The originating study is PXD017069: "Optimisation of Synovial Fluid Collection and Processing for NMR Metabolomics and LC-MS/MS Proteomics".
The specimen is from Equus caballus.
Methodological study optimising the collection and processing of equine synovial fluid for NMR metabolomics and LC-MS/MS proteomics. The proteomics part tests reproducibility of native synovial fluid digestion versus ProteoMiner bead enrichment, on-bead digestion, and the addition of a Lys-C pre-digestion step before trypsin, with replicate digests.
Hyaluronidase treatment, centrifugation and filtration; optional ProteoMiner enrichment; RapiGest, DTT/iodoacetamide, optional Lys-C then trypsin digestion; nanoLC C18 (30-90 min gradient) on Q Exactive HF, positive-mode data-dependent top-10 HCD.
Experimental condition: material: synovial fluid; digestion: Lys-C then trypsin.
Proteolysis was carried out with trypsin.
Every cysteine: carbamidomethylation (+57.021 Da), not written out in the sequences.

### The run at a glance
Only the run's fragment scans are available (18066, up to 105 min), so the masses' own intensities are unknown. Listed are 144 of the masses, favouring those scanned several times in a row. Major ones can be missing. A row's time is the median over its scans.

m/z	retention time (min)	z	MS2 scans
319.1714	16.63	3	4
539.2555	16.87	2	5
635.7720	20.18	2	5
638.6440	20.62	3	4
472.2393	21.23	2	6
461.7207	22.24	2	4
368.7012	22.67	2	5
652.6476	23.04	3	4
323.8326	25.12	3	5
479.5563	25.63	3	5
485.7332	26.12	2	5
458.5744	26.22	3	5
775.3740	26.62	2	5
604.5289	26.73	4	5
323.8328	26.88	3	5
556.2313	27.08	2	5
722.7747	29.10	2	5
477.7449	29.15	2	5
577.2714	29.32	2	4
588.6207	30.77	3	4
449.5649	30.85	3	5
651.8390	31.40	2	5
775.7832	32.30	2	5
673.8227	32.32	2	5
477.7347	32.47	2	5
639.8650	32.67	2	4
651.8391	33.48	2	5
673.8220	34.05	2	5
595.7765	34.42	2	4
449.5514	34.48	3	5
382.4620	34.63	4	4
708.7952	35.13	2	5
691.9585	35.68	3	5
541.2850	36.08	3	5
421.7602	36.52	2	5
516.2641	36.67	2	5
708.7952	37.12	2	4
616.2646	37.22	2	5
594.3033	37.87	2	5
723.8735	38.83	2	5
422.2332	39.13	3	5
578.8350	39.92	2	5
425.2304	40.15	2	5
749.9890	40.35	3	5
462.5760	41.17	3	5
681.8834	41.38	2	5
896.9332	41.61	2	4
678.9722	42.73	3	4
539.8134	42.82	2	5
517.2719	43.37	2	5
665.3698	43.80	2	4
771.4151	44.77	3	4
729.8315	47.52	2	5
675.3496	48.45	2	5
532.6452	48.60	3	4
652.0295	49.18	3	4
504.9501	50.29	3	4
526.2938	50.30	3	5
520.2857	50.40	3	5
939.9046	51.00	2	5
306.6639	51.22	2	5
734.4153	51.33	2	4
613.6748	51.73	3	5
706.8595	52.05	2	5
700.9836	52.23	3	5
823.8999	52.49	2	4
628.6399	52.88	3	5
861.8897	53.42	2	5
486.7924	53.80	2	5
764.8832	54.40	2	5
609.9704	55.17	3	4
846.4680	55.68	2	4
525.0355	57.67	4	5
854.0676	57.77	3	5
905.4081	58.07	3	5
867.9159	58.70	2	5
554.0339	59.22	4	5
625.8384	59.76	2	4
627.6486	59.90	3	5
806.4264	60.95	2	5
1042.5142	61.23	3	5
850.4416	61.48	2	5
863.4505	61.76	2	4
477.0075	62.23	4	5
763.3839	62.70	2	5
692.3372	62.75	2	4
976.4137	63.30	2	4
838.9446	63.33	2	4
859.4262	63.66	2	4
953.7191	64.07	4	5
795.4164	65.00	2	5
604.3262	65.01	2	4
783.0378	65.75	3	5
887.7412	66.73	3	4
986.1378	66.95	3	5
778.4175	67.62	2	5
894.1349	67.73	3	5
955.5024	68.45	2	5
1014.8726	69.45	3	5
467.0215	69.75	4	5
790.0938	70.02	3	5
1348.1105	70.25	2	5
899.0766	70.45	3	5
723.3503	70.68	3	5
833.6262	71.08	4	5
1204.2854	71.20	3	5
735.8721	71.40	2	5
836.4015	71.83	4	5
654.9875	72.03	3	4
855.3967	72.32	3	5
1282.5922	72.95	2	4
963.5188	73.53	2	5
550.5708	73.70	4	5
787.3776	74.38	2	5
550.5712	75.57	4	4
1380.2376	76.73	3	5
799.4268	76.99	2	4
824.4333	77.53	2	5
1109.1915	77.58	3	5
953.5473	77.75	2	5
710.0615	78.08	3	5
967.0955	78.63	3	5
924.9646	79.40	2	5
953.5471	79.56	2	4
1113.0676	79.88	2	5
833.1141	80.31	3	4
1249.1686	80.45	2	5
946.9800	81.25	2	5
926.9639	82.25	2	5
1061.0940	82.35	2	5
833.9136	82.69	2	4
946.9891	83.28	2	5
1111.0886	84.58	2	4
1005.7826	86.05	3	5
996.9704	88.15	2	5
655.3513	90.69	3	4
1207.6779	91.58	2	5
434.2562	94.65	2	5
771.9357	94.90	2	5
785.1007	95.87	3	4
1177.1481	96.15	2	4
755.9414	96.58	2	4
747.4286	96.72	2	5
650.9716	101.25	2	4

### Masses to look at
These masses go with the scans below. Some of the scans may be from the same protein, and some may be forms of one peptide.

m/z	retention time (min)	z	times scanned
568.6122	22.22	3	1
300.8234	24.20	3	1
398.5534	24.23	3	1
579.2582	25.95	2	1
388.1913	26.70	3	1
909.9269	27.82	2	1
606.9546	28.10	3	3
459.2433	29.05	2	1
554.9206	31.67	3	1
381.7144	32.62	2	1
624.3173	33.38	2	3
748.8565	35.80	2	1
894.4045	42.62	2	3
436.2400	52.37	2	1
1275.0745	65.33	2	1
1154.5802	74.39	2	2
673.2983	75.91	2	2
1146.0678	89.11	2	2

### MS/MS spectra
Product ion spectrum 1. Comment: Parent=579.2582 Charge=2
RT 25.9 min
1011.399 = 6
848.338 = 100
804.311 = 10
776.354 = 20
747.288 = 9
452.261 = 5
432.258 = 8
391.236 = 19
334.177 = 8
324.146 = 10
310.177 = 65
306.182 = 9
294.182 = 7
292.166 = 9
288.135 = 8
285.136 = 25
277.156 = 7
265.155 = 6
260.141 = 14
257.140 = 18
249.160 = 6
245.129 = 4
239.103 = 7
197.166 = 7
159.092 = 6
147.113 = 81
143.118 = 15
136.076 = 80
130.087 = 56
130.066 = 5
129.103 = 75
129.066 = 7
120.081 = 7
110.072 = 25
Interpreted peaks: y1 147.11; y2 310.18; b2 288.14; b6 848.34; b7 1011.40; y1-H2O 129.10; y1-NH3 130.09; y2-H2O 292.17; a2 260.14; imm Y 136.08; imm W 159.09
ID: TWRECDYK (90%)

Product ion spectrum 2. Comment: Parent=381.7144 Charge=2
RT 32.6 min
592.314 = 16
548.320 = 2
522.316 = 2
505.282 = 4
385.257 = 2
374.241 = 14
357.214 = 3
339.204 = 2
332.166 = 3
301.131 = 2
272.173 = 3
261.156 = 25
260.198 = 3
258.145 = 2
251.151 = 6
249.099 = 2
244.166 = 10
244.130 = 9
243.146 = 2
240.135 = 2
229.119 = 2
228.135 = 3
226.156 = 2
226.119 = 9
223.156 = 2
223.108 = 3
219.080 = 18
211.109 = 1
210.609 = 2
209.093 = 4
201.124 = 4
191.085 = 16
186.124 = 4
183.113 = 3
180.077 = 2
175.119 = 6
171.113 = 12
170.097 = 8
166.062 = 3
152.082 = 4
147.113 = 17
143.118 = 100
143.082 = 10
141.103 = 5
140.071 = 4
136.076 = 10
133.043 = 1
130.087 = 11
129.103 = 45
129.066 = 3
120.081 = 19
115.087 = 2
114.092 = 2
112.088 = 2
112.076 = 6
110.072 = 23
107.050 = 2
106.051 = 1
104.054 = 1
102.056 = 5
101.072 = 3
Interpreted peaks: y1 147.11; y2 261.16; y3 374.24; y4 505.28; y5 592.31; b2 171.11; b3 258.15; y1-H2O 129.10; y1-NH3 130.09; y2-H2O 243.15; y2-NH3 244.13; y3-NH3 357.21; b3-H2O 240.14; a2 143.12; internal IS-H2O 183.11; internal SM-CO 191.09; internal IS 201.12; internal SM 219.08; internal LN 228.14; internal ISM 332.17; imm M 104.05
ID: GISMLNK (99%)

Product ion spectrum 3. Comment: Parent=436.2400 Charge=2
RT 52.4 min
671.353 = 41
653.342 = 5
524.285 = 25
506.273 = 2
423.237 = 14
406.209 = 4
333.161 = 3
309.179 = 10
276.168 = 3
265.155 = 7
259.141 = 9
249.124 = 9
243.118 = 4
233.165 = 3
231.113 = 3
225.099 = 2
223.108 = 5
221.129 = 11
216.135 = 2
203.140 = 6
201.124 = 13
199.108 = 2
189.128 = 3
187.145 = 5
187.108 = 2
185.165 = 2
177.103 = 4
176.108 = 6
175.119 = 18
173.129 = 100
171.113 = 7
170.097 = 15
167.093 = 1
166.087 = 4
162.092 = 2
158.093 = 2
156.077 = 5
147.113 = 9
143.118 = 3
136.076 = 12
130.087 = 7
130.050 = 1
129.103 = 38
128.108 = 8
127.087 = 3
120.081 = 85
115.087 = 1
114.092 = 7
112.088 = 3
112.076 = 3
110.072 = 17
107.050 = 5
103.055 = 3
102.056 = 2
Interpreted peaks: y1 175.12; y2 276.17; y4 524.29; y5 671.35; b2 201.12; y1-NH3 158.09; y2-NH3 259.14; y4-H2O 506.27; y5-H2O 653.34; a2 173.13; internal FT-CO 221.13; internal FT-H2O 231.11; internal FT 249.12; imm R-NH3 112.09; imm F 120.08
ID: ISFFTTR (75%); or ISFTFTR (15%)
Two adjacent residues could be the other way round.

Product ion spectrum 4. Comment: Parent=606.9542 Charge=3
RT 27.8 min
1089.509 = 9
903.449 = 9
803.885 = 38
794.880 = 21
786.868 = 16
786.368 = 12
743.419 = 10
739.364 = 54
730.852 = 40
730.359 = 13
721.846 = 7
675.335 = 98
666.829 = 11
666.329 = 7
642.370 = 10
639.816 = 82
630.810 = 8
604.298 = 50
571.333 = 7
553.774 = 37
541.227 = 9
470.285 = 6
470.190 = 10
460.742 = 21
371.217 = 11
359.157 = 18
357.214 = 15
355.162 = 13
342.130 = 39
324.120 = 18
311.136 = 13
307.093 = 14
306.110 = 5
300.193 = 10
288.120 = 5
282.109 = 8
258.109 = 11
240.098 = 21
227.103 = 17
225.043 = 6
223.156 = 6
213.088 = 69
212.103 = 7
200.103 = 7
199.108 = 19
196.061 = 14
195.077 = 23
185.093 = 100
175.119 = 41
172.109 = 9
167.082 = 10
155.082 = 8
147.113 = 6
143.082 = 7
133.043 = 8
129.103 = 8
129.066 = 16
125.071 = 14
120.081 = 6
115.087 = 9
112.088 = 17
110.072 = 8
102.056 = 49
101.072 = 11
Interpreted peaks: y1 175.12; y8^2 460.74; y10^2 553.77; y11^2 604.30; y12^2 639.82; y13^2 675.34; y14^2 739.36; y15^2 803.89; b2 213.09; b3 342.13; b4 470.19; b5 541.23; y3-NH3 371.22; y4-NH3 470.29; y5-NH3 571.33; y6-NH3 642.37; y7-NH3 743.42; y8-NH3 903.45; y10-NH3 1089.51; y12-H2O^2 630.81; y13-H2O^2 666.33; y14-H2O^2 730.36; y14-NH3^2 730.85; y15-H2O^2 794.88; b2-H2O 195.08; b3-H2O 324.12; a2 185.09; internal AA-CO 115.09; internal AA 143.08; internal QA-CO 172.11; internal PE-CO 199.11; internal QA 200.10; internal PE 227.10; internal EQ-H2O 240.10; internal EQ 258.11; internal TGE 288.12; internal PEQ 355.16; internal ATGE 359.16; imm Q 101.07; imm E 102.06; imm R-NH3 112.09; imm C(cam) 133.04
ID: DPEQAATGECTATVGRR (99%)

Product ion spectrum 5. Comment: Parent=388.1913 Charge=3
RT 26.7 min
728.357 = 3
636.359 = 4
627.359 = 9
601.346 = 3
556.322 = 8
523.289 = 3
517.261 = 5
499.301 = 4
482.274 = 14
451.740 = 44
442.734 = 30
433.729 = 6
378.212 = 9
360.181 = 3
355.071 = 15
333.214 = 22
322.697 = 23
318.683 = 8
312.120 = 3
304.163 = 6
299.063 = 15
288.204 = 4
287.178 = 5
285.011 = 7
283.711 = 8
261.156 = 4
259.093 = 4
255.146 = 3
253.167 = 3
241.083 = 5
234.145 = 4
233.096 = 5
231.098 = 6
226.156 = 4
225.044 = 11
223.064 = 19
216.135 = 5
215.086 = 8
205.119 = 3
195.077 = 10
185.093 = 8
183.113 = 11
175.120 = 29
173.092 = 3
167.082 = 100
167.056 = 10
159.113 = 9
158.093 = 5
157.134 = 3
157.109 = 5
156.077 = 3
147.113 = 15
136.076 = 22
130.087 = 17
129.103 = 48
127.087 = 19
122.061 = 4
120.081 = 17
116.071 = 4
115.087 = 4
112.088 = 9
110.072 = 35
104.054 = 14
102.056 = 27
Interpreted peaks: y1 175.12; y2 304.16; y4^2 287.18; y5^2 322.70; y7^2 451.74; y8^2 517.26; y1-H2O 157.11; y1-NH3 158.09; y4-NH3 556.32; y5-NH3 627.36; y6-H2O^2 378.21; y7-H2O^2 442.73; a1 102.06; a2 233.10; imm M 104.05; imm R-NH3 112.09
ID: EMEEALRER (99%)

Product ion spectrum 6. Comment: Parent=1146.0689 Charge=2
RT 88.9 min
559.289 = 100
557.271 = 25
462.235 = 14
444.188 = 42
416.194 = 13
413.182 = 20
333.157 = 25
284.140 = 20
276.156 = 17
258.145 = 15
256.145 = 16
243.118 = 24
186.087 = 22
Interpreted peaks: y2 276.16; y3 462.24; y4 559.29; b4 444.19; b5 557.27; y2-H2O 258.15; a4 416.19; internal GQ 186.09; internal PW-CO 256.15; internal PW 284.14; internal FGQ 333.16; internal PWE 413.18
ID: [Gln->pyro-Glu]-QFGQILNCNADVYLIPWEK (90%)

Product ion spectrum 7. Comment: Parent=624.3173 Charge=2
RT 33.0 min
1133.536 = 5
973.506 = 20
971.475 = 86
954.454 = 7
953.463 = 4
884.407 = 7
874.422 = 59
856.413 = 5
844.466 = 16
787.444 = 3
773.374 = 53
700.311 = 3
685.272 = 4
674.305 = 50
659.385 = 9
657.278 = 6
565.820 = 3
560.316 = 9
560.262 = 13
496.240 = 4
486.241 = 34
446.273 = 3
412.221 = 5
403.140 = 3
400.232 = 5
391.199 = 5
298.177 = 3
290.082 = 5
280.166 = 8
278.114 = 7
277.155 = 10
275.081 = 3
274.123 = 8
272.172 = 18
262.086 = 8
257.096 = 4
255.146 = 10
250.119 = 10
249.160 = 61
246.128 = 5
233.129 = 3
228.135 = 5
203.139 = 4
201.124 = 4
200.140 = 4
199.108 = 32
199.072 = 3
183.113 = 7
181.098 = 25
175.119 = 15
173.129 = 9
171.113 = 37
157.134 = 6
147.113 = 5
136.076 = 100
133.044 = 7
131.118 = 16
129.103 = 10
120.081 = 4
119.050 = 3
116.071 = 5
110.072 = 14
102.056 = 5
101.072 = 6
Interpreted peaks: y1 175.12; y2 272.17; y3 400.23; y4 560.26; y5 674.31; y6 773.37; y7 874.42; y8 971.48; y8^2 486.24; b2 277.16; y2-NH3 255.15; y5-NH3 657.28; y7-H2O 856.41; y8-H2O 953.46; y8-NH3 954.45; a2 249.16; internal PT-CO 171.11; internal TV-CO 173.13; internal PT-H2O 181.10; internal TV-H2O 183.11; internal PT 199.11; internal TV 201.12; internal NC 275.08; internal PTV-H2O 280.17; internal PTV 298.18; internal NCQ 403.14; internal PTVN 412.22; internal PTVNCQ 700.31; imm Q 101.07; imm C(cam) 133.04; imm Y 136.08
ID: IYPTVNCQPR (99%)

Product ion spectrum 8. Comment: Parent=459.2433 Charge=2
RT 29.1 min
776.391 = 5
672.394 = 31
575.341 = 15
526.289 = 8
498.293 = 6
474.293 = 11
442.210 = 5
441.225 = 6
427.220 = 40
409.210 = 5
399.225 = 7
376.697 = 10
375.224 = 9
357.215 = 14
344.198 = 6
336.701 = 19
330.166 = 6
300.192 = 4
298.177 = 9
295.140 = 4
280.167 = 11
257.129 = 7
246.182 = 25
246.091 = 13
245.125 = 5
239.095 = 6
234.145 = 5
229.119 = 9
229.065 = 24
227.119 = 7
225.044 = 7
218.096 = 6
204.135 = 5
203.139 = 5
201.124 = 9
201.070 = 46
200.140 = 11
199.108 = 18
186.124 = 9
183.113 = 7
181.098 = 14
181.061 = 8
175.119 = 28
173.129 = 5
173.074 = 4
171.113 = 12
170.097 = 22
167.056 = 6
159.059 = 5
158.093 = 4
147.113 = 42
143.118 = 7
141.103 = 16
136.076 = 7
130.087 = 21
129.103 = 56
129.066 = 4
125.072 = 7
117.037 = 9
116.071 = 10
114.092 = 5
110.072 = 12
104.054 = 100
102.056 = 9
Interpreted peaks: y1 147.11; y2 246.18; y3 375.22; y4 474.29; y5 575.34; y6 672.39; y6^2 336.70; b2 246.09; y1-H2O 129.10; y1-NH3 130.09; y3-H2O 357.22; b2-NH3 229.07; a2 218.10; internal PTV-H2O 280.17; internal PTV 298.18; internal TVE 330.17; internal PTVE 427.22; internal PTVEV 526.29; imm E 102.06; imm M 104.05
ID: MNPTVEVK (99%)

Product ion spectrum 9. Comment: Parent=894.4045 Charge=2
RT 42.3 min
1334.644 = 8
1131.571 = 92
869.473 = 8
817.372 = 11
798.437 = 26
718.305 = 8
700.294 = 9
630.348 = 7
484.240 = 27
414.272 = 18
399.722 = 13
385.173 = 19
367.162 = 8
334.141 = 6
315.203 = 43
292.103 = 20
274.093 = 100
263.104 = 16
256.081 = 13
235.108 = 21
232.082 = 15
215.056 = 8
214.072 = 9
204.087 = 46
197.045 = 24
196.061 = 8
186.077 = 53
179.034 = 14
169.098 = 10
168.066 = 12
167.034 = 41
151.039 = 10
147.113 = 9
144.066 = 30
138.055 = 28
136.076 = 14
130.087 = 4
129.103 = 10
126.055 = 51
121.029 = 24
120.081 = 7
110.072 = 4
Interpreted peaks: y1 147.11; y3 315.20; y4 414.27; y6 630.35; y8 798.44; y8^2 399.72; y9 869.47; b2 263.10; b3 334.14; b7 718.31; b8 817.37; y1-H2O 129.10; y1-NH3 130.09; b7-H2O 700.29; a2 235.11; HexNAc fragment 138.06; HexNAc fragment 144.07; HexNAc-2H2O 168.07; HexNAc-H2O 186.08; HexNAc 204.09; NeuAc-H2O 274.09; NeuAc 292.10; Y0 1131.57; Y1 1334.64; internal AP 169.10; internal PASE 385.17; internal PASEV 484.24; imm F 120.08
ID: DFAPAS[Glycan:O-HexNAc1Hex1NeuAc1]EVPAK (90%)

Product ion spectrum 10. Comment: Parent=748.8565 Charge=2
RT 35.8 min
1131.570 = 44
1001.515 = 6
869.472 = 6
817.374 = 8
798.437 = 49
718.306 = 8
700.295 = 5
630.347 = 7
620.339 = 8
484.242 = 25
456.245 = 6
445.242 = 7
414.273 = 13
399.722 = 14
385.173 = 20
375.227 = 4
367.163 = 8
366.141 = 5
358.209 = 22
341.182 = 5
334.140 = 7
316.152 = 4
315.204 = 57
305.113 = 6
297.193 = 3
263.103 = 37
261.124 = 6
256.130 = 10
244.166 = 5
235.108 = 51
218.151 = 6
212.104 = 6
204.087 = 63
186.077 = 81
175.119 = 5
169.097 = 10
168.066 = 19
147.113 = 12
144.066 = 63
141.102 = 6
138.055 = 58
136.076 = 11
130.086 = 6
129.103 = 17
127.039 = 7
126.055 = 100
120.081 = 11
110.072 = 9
Interpreted peaks: y1 147.11; y2 218.15; y3 315.20; y4 414.27; y6 630.35; y8 798.44; y8^2 399.72; y9 869.47; b2 263.10; b3 334.14; b7 718.31; b8 817.37; y1-H2O 129.10; y1-NH3 130.09; y3-H2O 297.19; b7-H2O 700.30; a2 235.11; HexNAc fragment 138.06; HexNAc fragment 144.07; HexNAc-2H2O 168.07; HexNAc-H2O 186.08; HexNAc 204.09; HexHexNAc 366.14; Y0 1131.57; internal AP-CO 141.10; internal AP 169.10; internal PAS 256.13; internal SEV 316.15; internal PASE 385.17; internal PASEV 484.24; imm F 120.08
ID: DFAPAS[Glycan:O-HexNAc1Hex1]EVPAK (90%)

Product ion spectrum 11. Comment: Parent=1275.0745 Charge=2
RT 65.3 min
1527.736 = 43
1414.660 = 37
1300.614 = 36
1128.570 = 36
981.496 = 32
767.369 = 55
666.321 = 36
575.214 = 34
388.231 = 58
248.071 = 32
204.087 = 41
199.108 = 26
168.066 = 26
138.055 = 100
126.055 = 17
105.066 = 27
Interpreted peaks: y3 388.23; y5 666.32; y6 767.37; y8 981.50; y9 1128.57; y11 1300.61; y12 1414.66; y13 1527.74; b2 248.07; internal PT 199.11; internal PTCTD 575.21
ID: SCPTCTDSLLNGDFTITYDVNR (90%)

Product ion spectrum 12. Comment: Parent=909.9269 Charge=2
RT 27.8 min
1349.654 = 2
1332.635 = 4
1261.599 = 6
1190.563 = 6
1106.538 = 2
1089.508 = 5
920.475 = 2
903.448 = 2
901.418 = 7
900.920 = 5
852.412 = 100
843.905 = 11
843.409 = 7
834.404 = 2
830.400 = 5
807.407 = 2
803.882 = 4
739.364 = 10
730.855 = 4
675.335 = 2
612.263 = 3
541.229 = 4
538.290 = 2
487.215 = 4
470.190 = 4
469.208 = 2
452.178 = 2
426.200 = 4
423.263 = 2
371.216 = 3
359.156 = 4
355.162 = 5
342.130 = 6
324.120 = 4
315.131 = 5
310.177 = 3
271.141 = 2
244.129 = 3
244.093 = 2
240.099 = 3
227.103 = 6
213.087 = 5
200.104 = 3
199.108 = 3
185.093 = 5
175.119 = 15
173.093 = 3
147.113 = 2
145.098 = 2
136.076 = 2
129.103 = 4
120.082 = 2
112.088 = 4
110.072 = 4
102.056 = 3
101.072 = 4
Same neutral mass as scan 4, in a different charge state and at about the same time. Shared peaks include scan 4's b2, b3, b4, b5, y1, y13^2, y14^2 and y15^2.
Interpreted peaks: y1 175.12; y8 920.48; y10 1106.54; y13 1349.65; y13^2 675.34; y14^2 739.36; y15^2 803.88; y16^2 852.41; b2 213.09; b3 342.13; b4 470.19; b5 541.23; b6 612.26; y3-NH3 371.22; y8-NH3 903.45; y10-NH3 1089.51; y11-NH3 1190.56; y12-NH3 1261.60; y13-NH3 1332.64; y14-NH3^2 730.86; y16-H2O^2 843.41; y16-NH3^2 843.91; b3-H2O 324.12; b4-H2O 452.18; a2 185.09; precursor-H2O^2 900.92; precursor-NH3^2 901.42; internal AT-CO 145.10; internal AT 173.09; internal PE-CO 199.11; internal QA 200.10; internal PE 227.10; internal AAT 244.13; internal QAA 271.14; internal PEQ 355.16; internal ATGE 359.16; internal PEQA 426.20; imm Q 101.07; imm E 102.06; imm R-NH3 112.09
ID: DPEQAATGECTATVGRR (99%)

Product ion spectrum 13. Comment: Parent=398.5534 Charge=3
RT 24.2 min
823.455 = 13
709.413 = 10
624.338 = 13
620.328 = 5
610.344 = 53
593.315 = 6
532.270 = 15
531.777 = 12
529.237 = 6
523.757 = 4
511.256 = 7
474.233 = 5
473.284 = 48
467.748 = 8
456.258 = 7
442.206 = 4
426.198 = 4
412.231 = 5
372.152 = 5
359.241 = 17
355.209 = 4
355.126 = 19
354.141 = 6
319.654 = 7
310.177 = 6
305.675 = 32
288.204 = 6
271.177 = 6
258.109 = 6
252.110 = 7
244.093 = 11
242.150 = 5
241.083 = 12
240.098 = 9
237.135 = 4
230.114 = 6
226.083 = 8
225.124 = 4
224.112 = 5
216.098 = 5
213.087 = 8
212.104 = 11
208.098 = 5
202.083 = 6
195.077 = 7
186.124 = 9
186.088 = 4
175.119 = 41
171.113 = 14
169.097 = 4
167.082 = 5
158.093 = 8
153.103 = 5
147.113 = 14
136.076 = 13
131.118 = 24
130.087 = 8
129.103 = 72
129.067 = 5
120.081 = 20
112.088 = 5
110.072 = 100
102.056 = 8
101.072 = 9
Interpreted peaks: y1 175.12; y2 288.20; y3 359.24; y4 473.28; y5 610.34; y5^2 305.68; y6 709.41; y6^2 355.21; y7 823.46; y7^2 412.23; b2 242.15; y1-NH3 158.09; y2-NH3 271.18; y4-NH3 456.26; y5-NH3 593.32; y8-H2O^2 467.75; y9-H2O^2 531.78; y9-NH3^2 532.27; b2-NH3 225.12; internal NA 186.09; internal EN-CO 216.10; internal EN-H2O 226.08; internal QE-CO 230.11; internal VH 237.14; internal QE-H2O 240.10; internal EN 244.09; internal HN 252.11; internal QE 258.11; internal QEN-H2O 354.14; internal QEN 372.15; imm Q 101.07; imm E 102.06; imm H 110.07; imm R-NH3 112.09
ID: IQENVHNAIR (99%)

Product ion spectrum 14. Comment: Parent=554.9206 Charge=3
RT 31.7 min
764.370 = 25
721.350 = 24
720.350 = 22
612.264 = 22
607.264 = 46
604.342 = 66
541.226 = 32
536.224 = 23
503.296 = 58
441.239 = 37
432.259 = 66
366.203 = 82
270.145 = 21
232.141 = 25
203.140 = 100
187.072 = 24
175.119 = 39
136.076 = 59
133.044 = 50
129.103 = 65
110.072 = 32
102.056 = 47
Relative to scan 12, this peptide measures about 156.10 Da lighter. Recurring here: scan 12's b5, b6 and y1. Moved by the same mass: scan 12's y8 to 764.37 (y7 here).
Interpreted peaks: y1 175.12; y2 232.14; y4 432.26; y5 503.30; y6 604.34; y7 764.37; b5 541.23; b6 612.26; imm E 102.06; imm C(cam) 133.04
ID: DPEQAATGECTATVGR (99%)

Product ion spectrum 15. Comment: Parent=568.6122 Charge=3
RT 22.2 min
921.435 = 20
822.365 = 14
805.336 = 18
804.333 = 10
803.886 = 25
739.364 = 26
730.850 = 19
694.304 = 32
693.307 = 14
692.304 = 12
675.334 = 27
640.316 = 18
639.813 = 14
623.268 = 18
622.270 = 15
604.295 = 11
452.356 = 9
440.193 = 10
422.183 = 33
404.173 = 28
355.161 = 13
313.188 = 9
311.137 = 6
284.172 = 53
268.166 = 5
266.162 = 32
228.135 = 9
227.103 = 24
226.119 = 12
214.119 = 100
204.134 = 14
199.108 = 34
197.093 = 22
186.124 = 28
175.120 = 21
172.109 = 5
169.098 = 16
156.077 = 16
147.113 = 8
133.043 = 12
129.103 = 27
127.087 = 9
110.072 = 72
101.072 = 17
Relative to scan 12, this peptide measures about 115.02 Da lighter. Shared peaks include scan 12's y1, y13^2, y14^2 and y15^2. Moved by the same mass: scan 12's b3 to 227.10 (b2 here), b4 to 355.16 (b3 here).
Interpreted peaks: y1 175.12; y11^2 604.30; y12^2 639.81; y13^2 675.33; y14^2 739.36; y15^2 803.89; b2 227.10; b3 355.16; y14-NH3^2 730.85; a2 199.11; imm Q 101.07; imm C(cam) 133.04; y12^2 isotope 640.32
ID: PEQAATGECTATVGRR (90%)

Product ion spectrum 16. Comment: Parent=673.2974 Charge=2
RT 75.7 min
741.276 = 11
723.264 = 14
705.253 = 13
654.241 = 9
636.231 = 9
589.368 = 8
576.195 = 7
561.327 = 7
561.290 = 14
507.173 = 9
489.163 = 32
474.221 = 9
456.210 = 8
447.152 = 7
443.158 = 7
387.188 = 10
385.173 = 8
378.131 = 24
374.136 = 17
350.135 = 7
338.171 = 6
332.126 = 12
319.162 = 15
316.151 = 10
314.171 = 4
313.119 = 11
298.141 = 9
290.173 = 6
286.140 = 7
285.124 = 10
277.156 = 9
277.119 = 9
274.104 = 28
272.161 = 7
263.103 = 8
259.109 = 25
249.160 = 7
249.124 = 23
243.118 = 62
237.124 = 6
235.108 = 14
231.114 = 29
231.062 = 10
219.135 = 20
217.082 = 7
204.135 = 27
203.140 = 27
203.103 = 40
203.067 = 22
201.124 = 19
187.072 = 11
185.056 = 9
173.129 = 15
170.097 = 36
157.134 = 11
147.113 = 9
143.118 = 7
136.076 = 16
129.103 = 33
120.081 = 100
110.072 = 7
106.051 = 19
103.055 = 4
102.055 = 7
Interpreted peaks: y1 106.05; y2 219.14; y3 290.17; b2 277.12; b4 507.17; b5 654.24; b6 741.28; y2-H2O 201.12; y3-H2O 272.16; y4-H2O 387.19; y5-H2O 474.22; b2-H2O 259.11; b3-H2O 374.14; b4-H2O 489.16; b5-H2O 636.23; b6-H2O 723.26; a1 102.06; a2 249.12; internal SDA 274.10; internal LSD-H2O 298.14; internal LSD 316.15; internal DFS-H2O 332.13; internal DFS 350.14; internal FDD 378.13; imm F 120.08
ID: EFDDFSLSDALS (99%)

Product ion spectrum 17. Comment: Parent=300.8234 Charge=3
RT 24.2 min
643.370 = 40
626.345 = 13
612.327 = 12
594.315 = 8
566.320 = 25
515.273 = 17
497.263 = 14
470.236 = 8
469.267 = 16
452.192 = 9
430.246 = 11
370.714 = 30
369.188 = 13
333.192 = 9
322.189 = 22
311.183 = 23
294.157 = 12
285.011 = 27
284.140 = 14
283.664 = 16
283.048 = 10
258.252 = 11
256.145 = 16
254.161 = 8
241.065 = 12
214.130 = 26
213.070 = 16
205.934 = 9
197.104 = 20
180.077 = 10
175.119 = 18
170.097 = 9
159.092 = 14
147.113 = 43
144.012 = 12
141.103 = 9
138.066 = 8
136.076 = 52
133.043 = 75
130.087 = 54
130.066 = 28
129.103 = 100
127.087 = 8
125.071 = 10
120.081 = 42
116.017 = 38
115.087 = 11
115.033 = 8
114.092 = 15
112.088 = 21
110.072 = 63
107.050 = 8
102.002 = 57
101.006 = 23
Interpreted peaks: y1 147.11; y2 333.19; y3 430.25; y5 643.37; y5^2 322.19; y6^2 370.71; y1-H2O 129.10; y1-NH3 130.09; y5-NH3 626.35; a1 133.04; internal PGR 311.18; internal GRPW 497.26; internal PGRPW 594.32; imm R-NH3 112.09; imm W 159.09
ID: CPGRPWK (99%)

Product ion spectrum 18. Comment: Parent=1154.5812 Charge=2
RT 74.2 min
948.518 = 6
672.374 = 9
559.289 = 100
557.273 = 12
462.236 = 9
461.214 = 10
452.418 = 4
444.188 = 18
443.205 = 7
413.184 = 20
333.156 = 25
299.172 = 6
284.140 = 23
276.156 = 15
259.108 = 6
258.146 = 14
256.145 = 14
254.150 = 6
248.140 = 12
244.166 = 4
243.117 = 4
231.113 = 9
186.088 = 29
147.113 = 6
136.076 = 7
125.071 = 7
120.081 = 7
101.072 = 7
Relative to scan 6, the neutral mass is about 17.02 Da heavier. The peaks in common include scan 6's y2, y3 and y4. Shifted by that mass: scan 6's b4 to 461.21.
Interpreted peaks: y1 147.11; y2 276.16; y3 462.24; y4 559.29; y5 672.37; y7 948.52; b3 333.16; b4 461.21; y2-H2O 258.15; b2-NH3 259.11; b4-H2O 443.21; b4-NH3 444.19; b5-NH3 557.27; a1 101.07; a2 248.14; internal GQ 186.09; internal PW-CO 256.15; internal PW 284.14; internal GQI 299.17; internal PWE 413.18; imm F 120.08; imm Y 136.08
ID: QFGQILNCNADVYLIPWEK (90%)

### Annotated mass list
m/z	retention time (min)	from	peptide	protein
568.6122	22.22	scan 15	PEQAATGECTATVGRR	KNG1
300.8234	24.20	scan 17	CPGRPWK	KNG1
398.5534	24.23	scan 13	IQENVHNAIR	ITIH3
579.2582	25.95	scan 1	TWRECDYK	KNG1
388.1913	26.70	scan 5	EMEEALRER	ITIH3
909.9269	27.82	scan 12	DPEQAATGECTATVGRR	KNG1
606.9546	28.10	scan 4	DPEQAATGECTATVGRR	KNG1
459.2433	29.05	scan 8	MNPTVEVK	KNG1
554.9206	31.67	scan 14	DPEQAATGECTATVGR	KNG1
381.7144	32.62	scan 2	GISMLNK	ITIH3
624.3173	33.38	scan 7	IYPTVNCQPR	KNG1
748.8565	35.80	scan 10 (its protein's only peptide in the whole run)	DFAPAS[Glycan:O-HexNAc1Hex1]EVPAK	Uncharacterized protein (A0A9L0SX36) (rests on one peptide)
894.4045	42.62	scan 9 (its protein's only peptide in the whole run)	DFAPAS[Glycan:O-HexNAc1Hex1NeuAc1]EVPAK	Uncharacterized protein (A0A9L0SX36) (rests on one peptide)
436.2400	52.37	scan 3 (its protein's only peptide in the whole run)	ISFFTTR (uncertain)	LRRK1, if the peptide is right (rests on one peptide)
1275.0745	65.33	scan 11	SCPTCTDSLLNGDFTITYDVNR	ITIH3
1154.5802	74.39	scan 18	QFGQILNCNADVYLIPWEK	KNG1
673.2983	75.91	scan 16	EFDDFSLSDALS	KNG1
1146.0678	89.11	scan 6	[Gln->pyro-Glu]-QFGQILNCNADVYLIPWEK	KNG1

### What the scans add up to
- Scans 1, 4, 6, 7, 8, 12, 14, 15, 16, 17 and 18: 9 peptides of Thiol proteinase inhibitor (KNG1, A0A5F5PUE2). These scans cover residues 89-113, 346-364, 366-375, 623-629 and 634-653 of its 653 residues.
- Scans 2, 5, 11 and 13: 4 peptides of Inter-alpha-trypsin inhibitor heavy chain H3 (ITIH3, F7AE68). These scans cover residues 228-249, 362-368, 401-410 and 531-539 of its 884 residues.